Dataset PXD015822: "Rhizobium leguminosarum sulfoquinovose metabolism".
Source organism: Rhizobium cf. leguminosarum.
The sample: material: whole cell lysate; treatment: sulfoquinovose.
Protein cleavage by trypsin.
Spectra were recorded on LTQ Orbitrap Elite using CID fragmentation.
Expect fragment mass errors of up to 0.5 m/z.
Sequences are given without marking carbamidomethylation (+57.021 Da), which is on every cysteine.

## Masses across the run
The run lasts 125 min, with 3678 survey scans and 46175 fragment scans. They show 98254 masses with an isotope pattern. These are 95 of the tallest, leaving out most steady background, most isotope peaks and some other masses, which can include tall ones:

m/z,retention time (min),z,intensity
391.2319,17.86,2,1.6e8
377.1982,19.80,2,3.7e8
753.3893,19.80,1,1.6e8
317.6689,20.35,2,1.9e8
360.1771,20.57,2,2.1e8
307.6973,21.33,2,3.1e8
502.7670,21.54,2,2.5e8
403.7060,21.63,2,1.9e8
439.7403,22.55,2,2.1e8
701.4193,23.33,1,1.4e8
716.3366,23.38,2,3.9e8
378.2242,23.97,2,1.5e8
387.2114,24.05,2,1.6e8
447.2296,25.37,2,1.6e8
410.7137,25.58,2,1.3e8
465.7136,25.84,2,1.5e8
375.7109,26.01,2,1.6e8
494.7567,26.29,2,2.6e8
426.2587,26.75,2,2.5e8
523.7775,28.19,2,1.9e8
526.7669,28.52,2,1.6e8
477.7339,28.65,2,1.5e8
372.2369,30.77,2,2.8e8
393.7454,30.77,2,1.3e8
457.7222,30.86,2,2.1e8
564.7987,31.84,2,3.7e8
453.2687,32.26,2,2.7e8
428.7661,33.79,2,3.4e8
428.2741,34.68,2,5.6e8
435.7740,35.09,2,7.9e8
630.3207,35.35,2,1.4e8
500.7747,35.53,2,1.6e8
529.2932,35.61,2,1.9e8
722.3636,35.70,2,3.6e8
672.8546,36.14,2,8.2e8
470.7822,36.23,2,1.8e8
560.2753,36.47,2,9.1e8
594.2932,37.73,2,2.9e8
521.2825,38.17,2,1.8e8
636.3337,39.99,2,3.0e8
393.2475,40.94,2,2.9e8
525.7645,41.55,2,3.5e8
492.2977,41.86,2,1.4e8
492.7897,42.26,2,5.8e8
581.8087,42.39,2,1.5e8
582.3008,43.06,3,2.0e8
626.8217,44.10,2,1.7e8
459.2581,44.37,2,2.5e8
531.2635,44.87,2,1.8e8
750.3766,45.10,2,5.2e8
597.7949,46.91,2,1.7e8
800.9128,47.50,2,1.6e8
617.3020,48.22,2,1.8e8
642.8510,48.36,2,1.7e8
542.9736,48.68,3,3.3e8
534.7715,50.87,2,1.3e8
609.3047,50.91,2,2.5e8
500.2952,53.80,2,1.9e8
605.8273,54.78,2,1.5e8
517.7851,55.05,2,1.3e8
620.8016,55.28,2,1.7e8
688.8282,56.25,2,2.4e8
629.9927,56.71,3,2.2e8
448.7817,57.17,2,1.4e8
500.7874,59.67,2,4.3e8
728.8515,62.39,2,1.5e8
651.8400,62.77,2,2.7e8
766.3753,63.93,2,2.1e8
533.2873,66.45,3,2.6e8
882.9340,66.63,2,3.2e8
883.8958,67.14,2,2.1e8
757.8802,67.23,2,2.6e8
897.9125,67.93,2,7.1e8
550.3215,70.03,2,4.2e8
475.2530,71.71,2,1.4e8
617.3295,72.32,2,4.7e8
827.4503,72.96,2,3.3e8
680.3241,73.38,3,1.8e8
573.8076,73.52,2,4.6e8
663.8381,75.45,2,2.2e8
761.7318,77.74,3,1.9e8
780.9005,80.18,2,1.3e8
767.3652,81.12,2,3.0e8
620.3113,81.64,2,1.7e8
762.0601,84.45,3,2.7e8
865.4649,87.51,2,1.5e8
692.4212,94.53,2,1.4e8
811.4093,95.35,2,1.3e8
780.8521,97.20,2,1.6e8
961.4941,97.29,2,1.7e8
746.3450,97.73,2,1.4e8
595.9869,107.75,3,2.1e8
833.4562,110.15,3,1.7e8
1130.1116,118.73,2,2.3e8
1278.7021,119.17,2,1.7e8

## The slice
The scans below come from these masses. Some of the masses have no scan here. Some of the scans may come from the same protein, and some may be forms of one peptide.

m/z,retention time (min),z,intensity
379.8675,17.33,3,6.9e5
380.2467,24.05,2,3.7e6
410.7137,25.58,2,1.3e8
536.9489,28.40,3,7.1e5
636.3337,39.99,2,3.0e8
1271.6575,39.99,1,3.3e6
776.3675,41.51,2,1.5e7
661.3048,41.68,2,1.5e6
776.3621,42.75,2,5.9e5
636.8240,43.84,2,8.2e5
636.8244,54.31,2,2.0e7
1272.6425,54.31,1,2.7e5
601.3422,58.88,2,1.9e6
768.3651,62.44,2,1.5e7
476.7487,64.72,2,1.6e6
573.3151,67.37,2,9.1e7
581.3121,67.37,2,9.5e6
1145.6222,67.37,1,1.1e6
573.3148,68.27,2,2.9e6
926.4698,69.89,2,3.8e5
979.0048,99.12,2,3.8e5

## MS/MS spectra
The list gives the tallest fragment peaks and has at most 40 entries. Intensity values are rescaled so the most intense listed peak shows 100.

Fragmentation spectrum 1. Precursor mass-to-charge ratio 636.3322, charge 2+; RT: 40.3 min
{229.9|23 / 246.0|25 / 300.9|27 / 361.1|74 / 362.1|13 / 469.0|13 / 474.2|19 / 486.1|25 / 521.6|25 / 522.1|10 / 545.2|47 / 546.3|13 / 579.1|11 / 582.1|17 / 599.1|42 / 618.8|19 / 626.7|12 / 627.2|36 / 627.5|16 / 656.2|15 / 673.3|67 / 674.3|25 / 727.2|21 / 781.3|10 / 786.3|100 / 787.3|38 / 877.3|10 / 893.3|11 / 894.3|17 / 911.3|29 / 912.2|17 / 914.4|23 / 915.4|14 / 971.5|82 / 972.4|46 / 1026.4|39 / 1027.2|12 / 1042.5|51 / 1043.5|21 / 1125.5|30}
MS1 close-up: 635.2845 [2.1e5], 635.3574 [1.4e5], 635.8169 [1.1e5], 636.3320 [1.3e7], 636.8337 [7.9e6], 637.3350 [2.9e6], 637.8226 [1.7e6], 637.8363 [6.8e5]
Interpretation: NDAGQIQALDVK
Confidence: almost certain
Source protein: Co-chaperonin GroES (groES, A0A4Q8XTB2, Rhizobium leguminosarum)
Marked peaks:
* 786.3 = y7
* 971.5 = y9
* 361.1 = y3
* 673.3 = y6
* 1042.5 = y10
* 545.2 = y5
* 972.4 = y9 13C
* 599.1 = b6
* 1026.4 = b10
* 787.3 = y7 13C
* 627.2 = prec-H2O²⁺
* 1125.5 = b11
* 911.3 = b9
* 300.9 = b3
* 674.3 = y6 13C
* 246.0 = y2
* 486.1 = b5
* 521.6 = y10²⁺
* 914.4 = y8
* 229.9 = b2
* 1043.5 = y10 13C
* 727.2 = b7
* 474.2 = y4
* 582.1 = b6-NH3
* 894.3 = b9-NH3
* 912.2 = b9 13C
* 656.2 = y6-NH3
* 915.4 = y8 13C
* 362.1 = y3 13C
* 469.0 = b5-NH3
* 546.3 = y5 13C
* 1027.2 = b10 13C
* 893.3 = b9-H2O
* 579.1 = y11²⁺
* 781.3 = b8-NH3

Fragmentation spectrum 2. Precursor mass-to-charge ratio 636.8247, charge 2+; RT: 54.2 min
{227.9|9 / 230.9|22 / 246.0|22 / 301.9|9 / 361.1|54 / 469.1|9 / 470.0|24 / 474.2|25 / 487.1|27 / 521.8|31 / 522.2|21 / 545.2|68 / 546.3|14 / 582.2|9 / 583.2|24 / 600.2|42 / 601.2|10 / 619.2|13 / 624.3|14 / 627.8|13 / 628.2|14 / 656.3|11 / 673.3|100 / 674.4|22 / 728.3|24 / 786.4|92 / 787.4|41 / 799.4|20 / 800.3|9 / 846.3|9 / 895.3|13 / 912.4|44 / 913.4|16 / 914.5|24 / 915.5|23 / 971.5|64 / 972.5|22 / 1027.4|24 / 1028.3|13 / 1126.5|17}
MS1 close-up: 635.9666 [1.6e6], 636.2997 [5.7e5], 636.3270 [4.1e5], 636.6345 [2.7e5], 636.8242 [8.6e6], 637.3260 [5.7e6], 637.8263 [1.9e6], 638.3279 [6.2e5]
Compared with scan 1, this peptide measures about 0.99 Da heavier. Recurring here: that scan's y3, y4, y5, y6, y7, y8, y9 and y10²⁺.
Interpretation: N[Deamidated]DAGQIQALDVK
Confidence: almost certain
Source protein: Co-chaperonin GroES (groES, A0A4Q8XTB2, Rhizobium leguminosarum)
Marked peaks:
* 673.3 = y6
* 786.4 = y7
* 545.2 = y5
* 971.5 = y9
* 361.1 = y3
* 912.4 = b9
* 600.2 = b6
* 787.4 = y7 13C
* 521.8 = y10²⁺
* 487.1 = b5
* 474.2 = y4
* 470.0 = b5-NH3
* 728.3 = b7
* 1027.4 = b10
* 583.2 = b6-NH3
* 914.5 = y8
* 674.4 = y6 13C
* 246.0 = y2
* 230.9 = b2
* 972.5 = y9 13C
* 799.4 = b8
* 1126.5 = b11
* 913.4 = b9 13C
* 546.3 = y5 13C
* 627.8 = prec-H2O²⁺
* 1028.3 = b10 13C
* 895.3 = b9-NH3
* 656.3 = y6-NH3
* 601.2 = b6 13C
* 301.9 = b3
* 469.1 = b5-H2O
* 582.2 = b6-H2O
* 800.3 = b8 13C

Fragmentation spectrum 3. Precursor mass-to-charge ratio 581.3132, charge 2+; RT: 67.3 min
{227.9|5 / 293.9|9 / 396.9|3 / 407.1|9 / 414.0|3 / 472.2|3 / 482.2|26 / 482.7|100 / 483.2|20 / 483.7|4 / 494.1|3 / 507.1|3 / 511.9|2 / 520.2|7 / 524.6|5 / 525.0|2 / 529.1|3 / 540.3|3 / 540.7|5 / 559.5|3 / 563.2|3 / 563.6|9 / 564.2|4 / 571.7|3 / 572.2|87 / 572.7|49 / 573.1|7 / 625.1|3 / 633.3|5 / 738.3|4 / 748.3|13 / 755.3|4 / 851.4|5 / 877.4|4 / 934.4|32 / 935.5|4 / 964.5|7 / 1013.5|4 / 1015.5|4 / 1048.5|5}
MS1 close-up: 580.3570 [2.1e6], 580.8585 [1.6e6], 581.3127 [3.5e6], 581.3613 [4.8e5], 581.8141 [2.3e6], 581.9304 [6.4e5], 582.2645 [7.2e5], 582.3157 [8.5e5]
Interpretation: INGEDLLIM[Oxidation]K
Confidence: almost certain
Source protein: Co-chaperonin GroES (groES, A0A4Q8XTB2, Rhizobium leguminosarum)
Marked peaks:
* 572.2 = prec-H2O²⁺
* 934.4 = y8
* 748.3 = y6
* 407.1 = y3
* 293.9 = y2
* 520.2 = y4
* 227.9 = b2
* 633.3 = y5
* 1048.5 = y9
* 851.4 = b8-NH3
* 935.5 = y8 13C
* 877.4 = y7
* 755.3 = b7
* 1015.5 = b9
* 738.3 = b7-NH3
* 529.1 = b5
* 414.0 = b4

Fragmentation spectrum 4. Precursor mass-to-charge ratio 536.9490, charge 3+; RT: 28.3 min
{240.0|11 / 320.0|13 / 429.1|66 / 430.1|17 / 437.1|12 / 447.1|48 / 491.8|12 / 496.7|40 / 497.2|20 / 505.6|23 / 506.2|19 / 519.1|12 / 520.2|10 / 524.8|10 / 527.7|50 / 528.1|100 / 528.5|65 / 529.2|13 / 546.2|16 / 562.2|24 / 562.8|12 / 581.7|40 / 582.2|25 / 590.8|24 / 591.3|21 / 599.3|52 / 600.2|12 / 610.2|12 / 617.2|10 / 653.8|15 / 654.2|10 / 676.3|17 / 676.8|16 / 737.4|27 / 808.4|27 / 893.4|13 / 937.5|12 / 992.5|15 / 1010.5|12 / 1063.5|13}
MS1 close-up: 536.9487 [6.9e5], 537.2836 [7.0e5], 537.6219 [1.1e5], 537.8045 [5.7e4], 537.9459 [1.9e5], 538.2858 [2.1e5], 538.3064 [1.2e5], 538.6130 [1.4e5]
Interpretation: EKPQEGEVIAAGPGAR
Confidence: highly likely
Source protein: Co-chaperonin GroES (groES, A0A4Q8XTB2, Rhizobium leguminosarum)
Marked peaks:
* 528.1 = y6
* 599.3 = y7
* 496.7 = b9-H2O²⁺
* 582.2 = y7-NH3
* 505.6 = b9²⁺
* 676.3 = y14²⁺
* 992.5 = b9-H2O
* 653.8 = b13²⁺
* 1063.5 = b10-H2O
* 600.2 = y7 13C
* 1010.5 = b9
* 240.0 = b2-H2O

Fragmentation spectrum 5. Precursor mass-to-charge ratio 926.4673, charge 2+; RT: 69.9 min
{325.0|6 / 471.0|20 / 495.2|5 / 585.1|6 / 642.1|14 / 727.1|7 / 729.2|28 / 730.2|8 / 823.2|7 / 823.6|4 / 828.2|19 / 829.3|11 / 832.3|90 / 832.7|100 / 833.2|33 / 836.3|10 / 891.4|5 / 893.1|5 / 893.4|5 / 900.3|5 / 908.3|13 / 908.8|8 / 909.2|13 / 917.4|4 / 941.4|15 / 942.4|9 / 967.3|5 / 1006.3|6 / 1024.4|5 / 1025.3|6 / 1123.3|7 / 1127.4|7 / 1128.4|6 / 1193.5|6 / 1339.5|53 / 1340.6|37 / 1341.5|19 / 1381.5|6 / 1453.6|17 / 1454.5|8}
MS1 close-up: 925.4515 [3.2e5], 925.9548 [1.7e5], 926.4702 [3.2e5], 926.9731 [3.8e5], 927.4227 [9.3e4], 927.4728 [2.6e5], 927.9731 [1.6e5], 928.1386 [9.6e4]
Interpretation: STPINPDWIVSGNPQAR
Confidence: almost certain
Source protein: Cupin (A4A59_13605, A0A154IMV2, Rhizobium leguminosarum)
Marked peaks:
* 832.7 = y15²⁺
* 1339.5 = y12
* 1340.6 = y12 13C
* 729.2 = y7
* 471.0 = y4
* 828.2 = y8
* 1453.6 = y13
* 941.4 = y9
* 642.1 = y6
* 829.3 = y8 13C
* 942.4 = y9 13C
* 1454.5 = y13 13C
* 730.2 = y7 13C
* 823.2 = y15-H2O²⁺
* 1123.3 = b10
* 727.1 = y13²⁺
* 1127.4 = y10
* 1006.3 = b9-H2O
* 1193.5 = b11-NH3
* 1128.4 = y10 13C
* 585.1 = y5
* 1381.5 = b13
* 1024.4 = b9
* 893.1 = b8-H2O
* 495.2 = b5-H2O
* 917.4 = prec-H2O²⁺

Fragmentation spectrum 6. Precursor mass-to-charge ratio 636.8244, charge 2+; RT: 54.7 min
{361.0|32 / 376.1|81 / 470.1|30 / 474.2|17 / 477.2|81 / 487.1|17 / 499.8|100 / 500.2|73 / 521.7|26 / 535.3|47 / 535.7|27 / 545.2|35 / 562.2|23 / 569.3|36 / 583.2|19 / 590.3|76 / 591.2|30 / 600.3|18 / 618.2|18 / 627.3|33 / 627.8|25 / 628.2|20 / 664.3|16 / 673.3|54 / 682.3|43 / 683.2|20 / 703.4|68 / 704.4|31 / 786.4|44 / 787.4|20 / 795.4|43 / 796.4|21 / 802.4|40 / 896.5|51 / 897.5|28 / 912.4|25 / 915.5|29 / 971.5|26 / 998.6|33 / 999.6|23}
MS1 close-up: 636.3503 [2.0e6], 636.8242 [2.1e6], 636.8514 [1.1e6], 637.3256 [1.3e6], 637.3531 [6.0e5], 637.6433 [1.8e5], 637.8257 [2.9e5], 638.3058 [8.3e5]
Same precursor as scan 2. Recurring here: scan 2's b9, y3, y4, y5, y6, y7, y9 and y10²⁺.
Interpretation: N[Deamidated]DAGQIQALDVK
Confidence: highly likely
Source protein: Co-chaperonin GroES (groES, A0A4Q8XTB2, Rhizobium leguminosarum)
Marked peaks:
* 673.3 = y6
* 786.4 = y7
* 545.2 = y5
* 361.0 = y3
* 470.1 = b5-NH3
* 521.7 = y10²⁺
* 971.5 = y9
* 627.8 = prec-H2O²⁺
* 912.4 = b9
* 787.4 = y7 13C
* 583.2 = b6-NH3
* 600.3 = b6
* 474.2 = y4
* 487.1 = b5

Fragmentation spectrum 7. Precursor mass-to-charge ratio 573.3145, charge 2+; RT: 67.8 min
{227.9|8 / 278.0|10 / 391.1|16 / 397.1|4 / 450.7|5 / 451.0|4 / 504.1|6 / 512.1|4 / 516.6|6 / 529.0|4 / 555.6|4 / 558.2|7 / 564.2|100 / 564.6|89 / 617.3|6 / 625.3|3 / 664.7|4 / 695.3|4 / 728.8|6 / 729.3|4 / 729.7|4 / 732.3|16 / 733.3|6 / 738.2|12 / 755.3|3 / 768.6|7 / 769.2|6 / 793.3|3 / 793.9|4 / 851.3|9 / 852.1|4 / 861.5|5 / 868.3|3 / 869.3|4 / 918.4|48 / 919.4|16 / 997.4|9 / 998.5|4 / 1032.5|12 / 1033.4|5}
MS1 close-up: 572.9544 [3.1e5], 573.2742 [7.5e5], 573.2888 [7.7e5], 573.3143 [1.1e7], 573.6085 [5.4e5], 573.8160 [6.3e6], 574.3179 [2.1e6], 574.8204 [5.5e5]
Against scan 3, the neutral mass is about 16.00 Da lighter. Shared peaks include that scan's b2, b5 and b7. Moved by the same mass: that scan's y2 to 278.0, y3 to 391.1, y4 to 504.1, y5 to 617.3, y6 to 732.3.
Interpretation: INGEDLLIMK
Confidence: almost certain
Source protein: Co-chaperonin GroES (groES, A0A4Q8XTB2, Rhizobium leguminosarum)
Marked peaks:
* 564.2 = prec-H2O²⁺
* 918.4 = y8
* 919.4 = y8 13C
* 732.3 = y6
* 391.1 = y3
* 1032.5 = y9
* 738.2 = b7-NH3
* 278.0 = y2
* 851.3 = b8-NH3
* 227.9 = b2
* 504.1 = y4
* 617.3 = y5
* 733.3 = y6 13C
* 1033.4 = y9 13C
* 861.5 = y7
* 397.1 = b4-NH3
* 512.1 = b5-NH3
* 529.0 = b5
* 868.3 = b8
* 755.3 = b7
* 625.3 = b6-NH3

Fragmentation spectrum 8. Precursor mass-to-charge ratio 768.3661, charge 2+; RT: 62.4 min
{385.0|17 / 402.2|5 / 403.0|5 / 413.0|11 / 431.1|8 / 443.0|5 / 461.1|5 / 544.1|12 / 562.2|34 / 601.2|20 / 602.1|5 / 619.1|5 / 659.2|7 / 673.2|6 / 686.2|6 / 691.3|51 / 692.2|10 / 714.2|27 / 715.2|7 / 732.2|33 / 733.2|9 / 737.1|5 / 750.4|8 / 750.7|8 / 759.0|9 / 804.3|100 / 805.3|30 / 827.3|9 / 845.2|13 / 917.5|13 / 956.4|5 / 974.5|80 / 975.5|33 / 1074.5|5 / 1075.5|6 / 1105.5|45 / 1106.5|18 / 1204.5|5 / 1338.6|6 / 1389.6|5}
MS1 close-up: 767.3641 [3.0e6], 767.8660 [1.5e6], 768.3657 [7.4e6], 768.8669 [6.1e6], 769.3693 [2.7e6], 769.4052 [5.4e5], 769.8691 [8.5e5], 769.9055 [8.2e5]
Interpretation: ESDVMGIIETQGEK
Confidence: almost certain
Source protein: Co-chaperonin GroES (groES, A0A4Q8XTB2, Rhizobium leguminosarum)
Marked peaks:
* 804.3 = y7
* 974.5 = y9
* 691.3 = y6
* 1105.5 = y10
* 562.2 = b5 or y5
* 975.5 = y9 13C
* 732.2 = b7
* 805.3 = y7 13C
* 714.2 = b7-H2O
* 601.2 = b6-H2O
* 1106.5 = y10 13C
* 917.5 = y8
* 845.2 = b8
* 544.1 = b5-H2O
* 413.0 = b4-H2O
* 692.2 = y6 13C
* 827.3 = b8-H2O
* 759.0 = prec-H2O²⁺
* 733.2 = b7 13C
* 431.1 = b4
* 715.2 = b7-H2O 13C
* 1075.5 = b10
* 673.2 = y6-H2O
* 1204.5 = y11
* 619.1 = b6
* 461.1 = y4
* 443.0 = y4-H2O
* 602.1 = b6-H2O 13C

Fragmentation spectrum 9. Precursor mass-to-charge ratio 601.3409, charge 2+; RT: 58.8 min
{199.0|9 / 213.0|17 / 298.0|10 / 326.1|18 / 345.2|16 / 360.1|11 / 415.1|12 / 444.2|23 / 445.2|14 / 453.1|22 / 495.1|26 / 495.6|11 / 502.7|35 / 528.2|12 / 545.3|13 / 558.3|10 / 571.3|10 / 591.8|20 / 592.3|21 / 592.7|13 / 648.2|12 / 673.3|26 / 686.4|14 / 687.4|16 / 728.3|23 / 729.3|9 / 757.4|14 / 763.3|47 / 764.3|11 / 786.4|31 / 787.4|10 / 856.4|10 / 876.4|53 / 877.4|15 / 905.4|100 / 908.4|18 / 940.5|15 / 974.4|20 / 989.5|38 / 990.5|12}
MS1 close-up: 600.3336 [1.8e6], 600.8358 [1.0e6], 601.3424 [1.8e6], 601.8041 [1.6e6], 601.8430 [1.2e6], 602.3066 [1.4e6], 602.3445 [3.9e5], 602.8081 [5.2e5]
Interpretation: VLIIDDSASIR
Confidence: highly likely
Source protein: Protein-glutamate methylesterase/protein-glutamine glutaminase (cheB, A0A179BHJ7, Rhizobium leguminosarum)
Marked peaks:
* 876.4 = y8
* 763.3 = y7
* 989.5 = y9
* 495.1 = y9²⁺
* 728.3 = a7
* 592.3 = prec-H2O²⁺
* 326.1 = b3
* 213.0 = b2
* 877.4 = y8 13C
* 990.5 = y9 13C
* 648.2 = y6
* 764.3 = y7 13C

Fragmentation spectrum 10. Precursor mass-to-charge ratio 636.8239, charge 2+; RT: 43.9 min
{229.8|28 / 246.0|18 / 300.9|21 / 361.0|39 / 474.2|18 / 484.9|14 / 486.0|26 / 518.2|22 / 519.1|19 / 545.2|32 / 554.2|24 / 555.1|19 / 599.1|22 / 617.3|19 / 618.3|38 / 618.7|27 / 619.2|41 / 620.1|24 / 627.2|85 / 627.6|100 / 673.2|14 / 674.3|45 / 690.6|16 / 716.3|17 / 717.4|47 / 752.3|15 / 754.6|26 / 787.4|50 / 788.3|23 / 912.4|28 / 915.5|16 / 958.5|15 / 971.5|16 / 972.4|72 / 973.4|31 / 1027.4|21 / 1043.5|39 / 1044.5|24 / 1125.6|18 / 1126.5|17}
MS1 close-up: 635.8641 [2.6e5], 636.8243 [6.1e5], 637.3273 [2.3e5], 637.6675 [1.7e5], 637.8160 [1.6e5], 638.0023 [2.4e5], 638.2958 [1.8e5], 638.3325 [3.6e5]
Same precursor as scan 6, but 11 min earlier. A modification may sit on another residue here, which would move the fragments between the two sites. Shared peaks include that scan's b9, y3, y4 and y5.
Interpretation: NDAGQIQ[Deamidated]ALDVK
Confidence: almost certain
Source protein: Co-chaperonin GroES (groES, A0A4Q8XTB2, Rhizobium leguminosarum)
Marked peaks:
* 627.6 = prec-H2O²⁺
* 972.4 = y9
* 787.4 = y7
* 674.3 = y6
* 1043.5 = y10
* 361.0 = y3
* 545.2 = y5
* 973.4 = y9 13C
* 229.8 = b2
* 912.4 = b9
* 486.0 = b5
* 1044.5 = y10 13C
* 788.3 = y7 13C
* 599.1 = b6
* 300.9 = b3
* 1027.4 = b10
* 474.2 = y4
* 246.0 = y2
* 915.5 = y8

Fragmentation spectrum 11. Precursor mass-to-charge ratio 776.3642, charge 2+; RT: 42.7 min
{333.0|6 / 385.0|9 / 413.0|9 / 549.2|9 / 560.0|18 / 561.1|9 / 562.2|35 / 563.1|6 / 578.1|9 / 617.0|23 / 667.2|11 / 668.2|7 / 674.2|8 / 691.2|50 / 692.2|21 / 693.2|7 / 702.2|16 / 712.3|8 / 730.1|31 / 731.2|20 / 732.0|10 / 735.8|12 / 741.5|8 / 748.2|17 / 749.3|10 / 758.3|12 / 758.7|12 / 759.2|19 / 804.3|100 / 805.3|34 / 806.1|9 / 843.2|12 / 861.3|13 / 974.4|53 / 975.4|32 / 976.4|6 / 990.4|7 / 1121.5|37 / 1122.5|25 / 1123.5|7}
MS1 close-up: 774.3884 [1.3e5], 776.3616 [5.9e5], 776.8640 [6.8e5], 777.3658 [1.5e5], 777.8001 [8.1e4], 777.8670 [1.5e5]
Relative to scan 8, this peptide measures about 16.00 Da heavier. Shared peaks include that scan's y6, y7 and y9. Shifted by that mass: that scan's b7 to 748.2, b8 to 861.3, y10 to 1121.5.
Interpretation: ESDVM[Oxidation]GIIETQGEK
Confidence: almost certain
Source protein: Co-chaperonin GroES (groES, A0A4Q8XTB2, Rhizobium leguminosarum)
Marked peaks:
* 804.3 = y7
* 974.4 = y9
* 691.2 = y6
* 1121.5 = y10
* 562.2 = y5
* 805.3 = y7 13C
* 975.4 = y9 13C
* 730.1 = b7-H2O
* 1122.5 = y10 13C
* 617.0 = b6-H2O
* 692.2 = y6 13C
* 560.0 = b5-H2O
* 748.2 = b7
* 861.3 = b8
* 843.2 = b8-H2O
* 749.3 = b7 13C
* 578.1 = b5
* 413.0 = b4-H2O
* 674.2 = y6-NH3
* 712.3 = y13²⁺
* 990.4 = b9
* 563.1 = y5 13C
* 333.0 = y3

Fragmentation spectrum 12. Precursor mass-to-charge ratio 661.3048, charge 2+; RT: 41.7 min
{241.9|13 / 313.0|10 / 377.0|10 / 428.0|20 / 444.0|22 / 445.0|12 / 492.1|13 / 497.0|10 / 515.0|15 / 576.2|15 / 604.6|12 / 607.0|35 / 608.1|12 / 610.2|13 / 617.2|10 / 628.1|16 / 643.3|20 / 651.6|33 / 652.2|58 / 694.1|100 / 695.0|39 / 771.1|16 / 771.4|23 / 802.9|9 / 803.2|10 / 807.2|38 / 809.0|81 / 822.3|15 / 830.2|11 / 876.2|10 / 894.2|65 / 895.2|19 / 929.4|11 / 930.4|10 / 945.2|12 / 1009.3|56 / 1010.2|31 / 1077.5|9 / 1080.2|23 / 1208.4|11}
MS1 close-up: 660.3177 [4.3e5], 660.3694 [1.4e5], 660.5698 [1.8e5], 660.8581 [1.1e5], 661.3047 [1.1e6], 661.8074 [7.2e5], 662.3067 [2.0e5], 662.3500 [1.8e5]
Interpretation: IGAADSLSDDAMR
Confidence: almost certain
Source protein: Protein-glutamate methylesterase/protein-glutamine glutaminase (cheB, A0A179BHJ7, Rhizobium leguminosarum)
Marked peaks:
* 694.1 = y6
* 894.2 = y8
* 652.2 = prec-H2O²⁺
* 1009.3 = y9
* 695.0 = y6 13C
* 807.2 = y7
* 607.0 = y5
* 1010.2 = y9 13C
* 1080.2 = y10
* 428.0 = b5
* 895.2 = y8 13C
* 628.1 = b7
* 576.2 = y11²⁺
* 515.0 = b6
* 610.2 = b7-H2O
* 492.1 = y4
* 241.9 = b3
* 604.6 = y12²⁺
* 608.1 = y5 13C
* 945.2 = b10
* 1208.4 = y12
* 830.2 = b9
* 876.2 = y8-H2O
* 497.0 = b6-H2O
* 377.0 = y3
* 313.0 = b4

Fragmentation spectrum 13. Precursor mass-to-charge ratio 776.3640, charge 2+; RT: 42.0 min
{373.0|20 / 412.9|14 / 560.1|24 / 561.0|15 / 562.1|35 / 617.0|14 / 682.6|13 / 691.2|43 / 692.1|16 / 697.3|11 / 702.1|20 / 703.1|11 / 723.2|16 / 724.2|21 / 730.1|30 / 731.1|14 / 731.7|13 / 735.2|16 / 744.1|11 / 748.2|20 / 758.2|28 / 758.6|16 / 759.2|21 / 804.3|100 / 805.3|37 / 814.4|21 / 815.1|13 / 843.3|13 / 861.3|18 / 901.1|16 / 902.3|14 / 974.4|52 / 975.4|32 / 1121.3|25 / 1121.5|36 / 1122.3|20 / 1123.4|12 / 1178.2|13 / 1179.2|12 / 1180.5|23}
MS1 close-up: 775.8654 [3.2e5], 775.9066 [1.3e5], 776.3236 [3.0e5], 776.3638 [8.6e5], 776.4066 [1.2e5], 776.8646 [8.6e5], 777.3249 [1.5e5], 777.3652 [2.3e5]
The same precursor as scan 11. Recurring here: scan 11's b7, b8, y5, y6, y7, y9 and y10.
Interpretation: ESDVM[Oxidation]GIIETQGEK
Confidence: highly likely
Source protein: Co-chaperonin GroES (groES, A0A4Q8XTB2, Rhizobium leguminosarum)
Marked peaks:
* 804.3 = y7
* 974.4 = y9
* 691.2 = y6
* 805.3 = y7 13C
* 1121.5 = y10
* 562.1 = y5
* 975.4 = y9 13C
* 730.1 = b7-H2O
* 560.1 = b5-H2O
* 748.2 = b7
* 1122.3 = y10 13C
* 861.3 = b8
* 692.1 = y6 13C
* 617.0 = b6-H2O
* 731.1 = b7-H2O 13C
* 843.3 = b8-H2O

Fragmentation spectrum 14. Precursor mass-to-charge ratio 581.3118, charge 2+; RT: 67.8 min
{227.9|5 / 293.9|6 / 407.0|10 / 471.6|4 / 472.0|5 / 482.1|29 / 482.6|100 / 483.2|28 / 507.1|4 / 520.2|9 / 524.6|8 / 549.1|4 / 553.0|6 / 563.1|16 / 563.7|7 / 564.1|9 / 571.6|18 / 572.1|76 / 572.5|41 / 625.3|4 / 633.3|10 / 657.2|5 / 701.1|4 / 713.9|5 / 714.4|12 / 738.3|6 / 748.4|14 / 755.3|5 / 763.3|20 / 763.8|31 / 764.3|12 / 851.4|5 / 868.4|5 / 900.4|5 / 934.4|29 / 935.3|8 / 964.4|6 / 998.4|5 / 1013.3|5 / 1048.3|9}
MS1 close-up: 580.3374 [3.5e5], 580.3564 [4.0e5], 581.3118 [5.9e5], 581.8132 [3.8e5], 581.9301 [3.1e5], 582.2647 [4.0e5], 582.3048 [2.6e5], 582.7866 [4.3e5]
Same precursor as scan 3. Shared peaks include that scan's b7, y2, y3, y4, y5, y6, y8 and y9.
Interpretation: INGEDLLIM[Oxidation]K
Confidence: almost certain
Source protein: Co-chaperonin GroES (groES, A0A4Q8XTB2, Rhizobium leguminosarum)
Marked peaks:
* 572.1 = prec-H2O²⁺
* 934.4 = y8
* 748.4 = y6
* 407.0 = y3
* 633.3 = y5
* 520.2 = y4
* 1048.3 = y9
* 935.3 = y8 13C
* 524.6 = y9²⁺
* 293.9 = y2
* 738.3 = b7-NH3
* 998.4 = b9-NH3
* 868.4 = b8
* 755.3 = b7
* 851.4 = b8-NH3
* 227.9 = b2
* 625.3 = b6-NH3

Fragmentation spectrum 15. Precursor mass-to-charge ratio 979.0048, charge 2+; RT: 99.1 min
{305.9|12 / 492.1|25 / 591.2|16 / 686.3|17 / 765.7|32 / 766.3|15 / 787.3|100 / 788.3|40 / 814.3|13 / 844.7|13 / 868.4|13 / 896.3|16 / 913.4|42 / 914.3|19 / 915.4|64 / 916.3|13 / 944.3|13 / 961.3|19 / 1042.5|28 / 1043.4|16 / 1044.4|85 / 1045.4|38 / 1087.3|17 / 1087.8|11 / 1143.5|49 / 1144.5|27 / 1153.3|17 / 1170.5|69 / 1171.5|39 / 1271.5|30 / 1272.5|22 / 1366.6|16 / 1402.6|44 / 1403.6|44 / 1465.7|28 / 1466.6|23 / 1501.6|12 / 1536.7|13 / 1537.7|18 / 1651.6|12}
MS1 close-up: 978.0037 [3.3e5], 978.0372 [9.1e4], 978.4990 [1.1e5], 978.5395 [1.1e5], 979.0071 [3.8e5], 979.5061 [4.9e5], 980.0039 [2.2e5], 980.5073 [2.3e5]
Interpretation: VGLWVMQVEQPVVADMR
Confidence: almost certain
Source protein: Glyoxalase (A4U53_13000, A0A179BZS9, Rhizobium leguminosarum)
Marked peaks:
* 787.3 = y7
* 1044.4 = y9
* 1170.5 = b10
* 915.4 = y8
* 1143.5 = y10
* 1402.6 = y12
* 1403.6 = y12 13C
* 913.4 = b8
* 788.3 = y7 13C
* 1171.5 = b10 13C
* 1045.4 = y9 13C
* 1271.5 = y11
* 1042.5 = b9
* 1465.7 = b13
* 1144.5 = y10 13C
* 492.1 = y4
* 1466.6 = b13 13C
* 1272.5 = y11 13C
* 914.3 = b8 13C
* 686.3 = b6
* 1043.4 = b9 13C
* 591.2 = y5
* 1366.6 = b12
* 896.3 = b8-NH3
* 1536.7 = b14
* 844.7 = y14²⁺
* 916.3 = y8 13C
* 814.3 = b7
* 1651.6 = b15
* 305.9 = y2
* 1501.6 = y13

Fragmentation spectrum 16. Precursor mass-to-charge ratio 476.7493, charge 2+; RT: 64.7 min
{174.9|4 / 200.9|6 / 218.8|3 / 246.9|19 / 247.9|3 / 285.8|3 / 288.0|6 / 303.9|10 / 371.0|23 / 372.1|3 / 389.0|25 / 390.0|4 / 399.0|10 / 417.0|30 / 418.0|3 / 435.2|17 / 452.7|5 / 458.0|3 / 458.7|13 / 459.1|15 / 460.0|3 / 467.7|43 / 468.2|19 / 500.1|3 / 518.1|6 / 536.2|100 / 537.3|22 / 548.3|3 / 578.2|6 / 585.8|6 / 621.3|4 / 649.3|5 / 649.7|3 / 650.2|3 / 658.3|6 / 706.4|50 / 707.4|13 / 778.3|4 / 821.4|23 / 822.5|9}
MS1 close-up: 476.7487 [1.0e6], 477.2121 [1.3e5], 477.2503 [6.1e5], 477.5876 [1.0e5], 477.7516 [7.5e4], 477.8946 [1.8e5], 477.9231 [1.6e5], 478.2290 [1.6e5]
Interpretation: MDGITFLR
Confidence: almost certain
Source protein: Protein-glutamate methylesterase/protein-glutamine glutaminase (cheB, A0A179BHJ7, Rhizobium leguminosarum)
Marked peaks:
* 536.2 = y4
* 706.4 = y6
* 467.7 = prec-H2O²⁺
* 417.0 = b4
* 389.0 = a4
* 821.4 = y7
* 537.3 = y4 13C
* 246.9 = b2
* 435.2 = y3
* 707.4 = y6 13C
* 303.9 = b3
* 399.0 = b4-H2O
* 822.5 = y7 13C
* 288.0 = y2
* 518.1 = b5
* 649.3 = y5
* 778.3 = b7
* 174.9 = y1
* 500.1 = b5-H2O
* 418.0 = b4 13C

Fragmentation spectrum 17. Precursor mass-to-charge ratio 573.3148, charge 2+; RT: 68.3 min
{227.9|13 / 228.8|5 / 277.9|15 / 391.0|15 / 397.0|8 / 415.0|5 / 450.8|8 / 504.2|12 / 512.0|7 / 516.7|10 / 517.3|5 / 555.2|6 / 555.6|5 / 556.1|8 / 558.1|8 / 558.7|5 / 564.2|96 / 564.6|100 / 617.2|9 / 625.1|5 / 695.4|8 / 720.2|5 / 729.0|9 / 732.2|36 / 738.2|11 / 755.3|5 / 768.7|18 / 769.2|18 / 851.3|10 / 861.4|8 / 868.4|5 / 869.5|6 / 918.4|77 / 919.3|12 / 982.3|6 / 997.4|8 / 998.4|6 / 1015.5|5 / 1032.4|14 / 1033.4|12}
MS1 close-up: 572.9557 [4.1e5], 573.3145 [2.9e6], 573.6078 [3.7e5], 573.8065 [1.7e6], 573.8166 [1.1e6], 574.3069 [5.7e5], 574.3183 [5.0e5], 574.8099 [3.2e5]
Same precursor as scan 7. The peaks in common include scan 7's y2, y3, y4, y5, y6, y7, y8 and y9.
Interpretation: INGEDLLIMK
Confidence: almost certain
Source protein: Co-chaperonin GroES (groES, A0A4Q8XTB2, Rhizobium leguminosarum)
Marked peaks:
* 564.6 = prec-H2O²⁺
* 918.4 = y8
* 732.2 = y6
* 277.9 = y2
* 391.0 = y3
* 1032.4 = y9
* 227.9 = b2
* 919.3 = y8 13C
* 504.2 = y4
* 1033.4 = y9 13C
* 738.2 = b7-NH3
* 516.7 = y9²⁺
* 851.3 = b8-NH3
* 617.2 = y5
* 861.4 = y7
* 397.0 = b4-NH3
* 512.0 = b5-NH3
* 982.3 = b9-NH3
* 868.4 = b8
* 625.1 = b6-NH3
* 1015.5 = y9-NH3
* 755.3 = b7

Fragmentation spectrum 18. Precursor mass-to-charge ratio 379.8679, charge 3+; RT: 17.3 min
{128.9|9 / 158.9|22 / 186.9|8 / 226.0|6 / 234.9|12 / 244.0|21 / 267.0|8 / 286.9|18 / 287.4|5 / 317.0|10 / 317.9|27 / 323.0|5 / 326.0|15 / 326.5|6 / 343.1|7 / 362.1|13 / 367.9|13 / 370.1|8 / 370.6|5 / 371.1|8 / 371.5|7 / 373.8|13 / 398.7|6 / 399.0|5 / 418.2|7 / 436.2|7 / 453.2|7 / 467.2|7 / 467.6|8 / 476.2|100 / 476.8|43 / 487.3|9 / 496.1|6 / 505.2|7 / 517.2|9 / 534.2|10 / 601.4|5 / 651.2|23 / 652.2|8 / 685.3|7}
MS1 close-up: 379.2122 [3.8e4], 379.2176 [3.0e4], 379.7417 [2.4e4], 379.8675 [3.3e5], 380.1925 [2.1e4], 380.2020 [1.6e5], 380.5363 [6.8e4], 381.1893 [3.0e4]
Interpretation: unassigned

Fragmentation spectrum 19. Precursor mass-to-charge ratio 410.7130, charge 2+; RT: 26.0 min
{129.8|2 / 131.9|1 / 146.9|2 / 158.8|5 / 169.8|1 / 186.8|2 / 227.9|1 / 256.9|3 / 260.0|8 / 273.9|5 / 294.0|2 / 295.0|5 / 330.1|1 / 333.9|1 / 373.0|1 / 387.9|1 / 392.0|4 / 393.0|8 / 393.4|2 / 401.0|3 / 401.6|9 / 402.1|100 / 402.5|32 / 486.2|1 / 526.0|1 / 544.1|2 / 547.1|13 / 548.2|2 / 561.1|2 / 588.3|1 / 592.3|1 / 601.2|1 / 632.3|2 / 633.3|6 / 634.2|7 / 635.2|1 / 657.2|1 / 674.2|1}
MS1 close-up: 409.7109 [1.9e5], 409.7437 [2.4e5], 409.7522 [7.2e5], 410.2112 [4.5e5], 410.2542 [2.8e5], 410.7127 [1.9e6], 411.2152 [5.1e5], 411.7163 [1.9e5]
Interpretation: WSGTEIK
Confidence: about even
Source protein: Co-chaperonin GroES (groES, A0A4Q8XTB2, Rhizobium leguminosarum), if the peptide is right
Marked peaks:
* 402.5 = prec-NH3²⁺
* 547.1 = y5
* 401.6 = prec-H2O²⁺
* 260.0 = y2
* 634.2 = y6
* 273.9 = b2
* 256.9 = b2-NH3
* 146.9 = y1
* 561.1 = b5
* 548.2 = y5 13C
* 635.2 = y6 13C

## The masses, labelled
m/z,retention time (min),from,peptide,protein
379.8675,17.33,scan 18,unlabelled,-
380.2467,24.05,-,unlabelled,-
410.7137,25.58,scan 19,WSGTEIK (uncertain),"groES, if the peptide is right"
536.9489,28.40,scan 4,EKPQEGEVIAAGPGAR,groES
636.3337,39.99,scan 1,NDAGQIQALDVK,groES
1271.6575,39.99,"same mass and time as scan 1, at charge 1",NDAGQIQALDVK,groES
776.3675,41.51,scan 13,ESDVM[Oxidation]GIIETQGEK,groES
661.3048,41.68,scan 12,IGAADSLSDDAMR,cheB
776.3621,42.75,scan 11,ESDVM[Oxidation]GIIETQGEK,groES
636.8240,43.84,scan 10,NDAGQIQ[Deamidated]ALDVK,groES
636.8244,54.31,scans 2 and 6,N[Deamidated]DAGQIQALDVK,groES
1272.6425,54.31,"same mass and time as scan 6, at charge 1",N[Deamidated]DAGQIQALDVK,groES
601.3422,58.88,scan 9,VLIIDDSASIR,cheB
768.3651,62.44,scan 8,ESDVMGIIETQGEK,groES
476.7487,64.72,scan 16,MDGITFLR,cheB
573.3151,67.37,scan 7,INGEDLLIMK,groES
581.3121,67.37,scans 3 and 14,INGEDLLIM[Oxidation]K,groES
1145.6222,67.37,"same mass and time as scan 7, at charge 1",INGEDLLIMK,groES
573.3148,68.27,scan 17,INGEDLLIMK,groES
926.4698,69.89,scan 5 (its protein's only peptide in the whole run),STPINPDWIVSGNPQAR,Cupin (A0A154IMV2) (rests on one peptide)
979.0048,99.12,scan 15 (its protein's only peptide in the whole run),VGLWVMQVEQPVVADMR,Glyoxalase (A0A179BZS9) (rests on one peptide)

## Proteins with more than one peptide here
- Scans 1, 2, 3, 4, 6, 7, 8, 10, 11, 13, 14 and 17: 4 peptides of Co-chaperonin GroES (groES, A0A4Q8XTB2, Rhizobium leguminosarum). These scans cover residues 33-60 and 77-100 of its 104 residues. Scan 19 may belong here too.
- Scans 9, 12 and 16: 3 peptides of Protein-glutamate methylesterase/protein-glutamine glutaminase (cheB, A0A179BHJ7, Rhizobium leguminosarum). These scans cover residues 7-17, 63-70 and 111-123 of its 365 residues.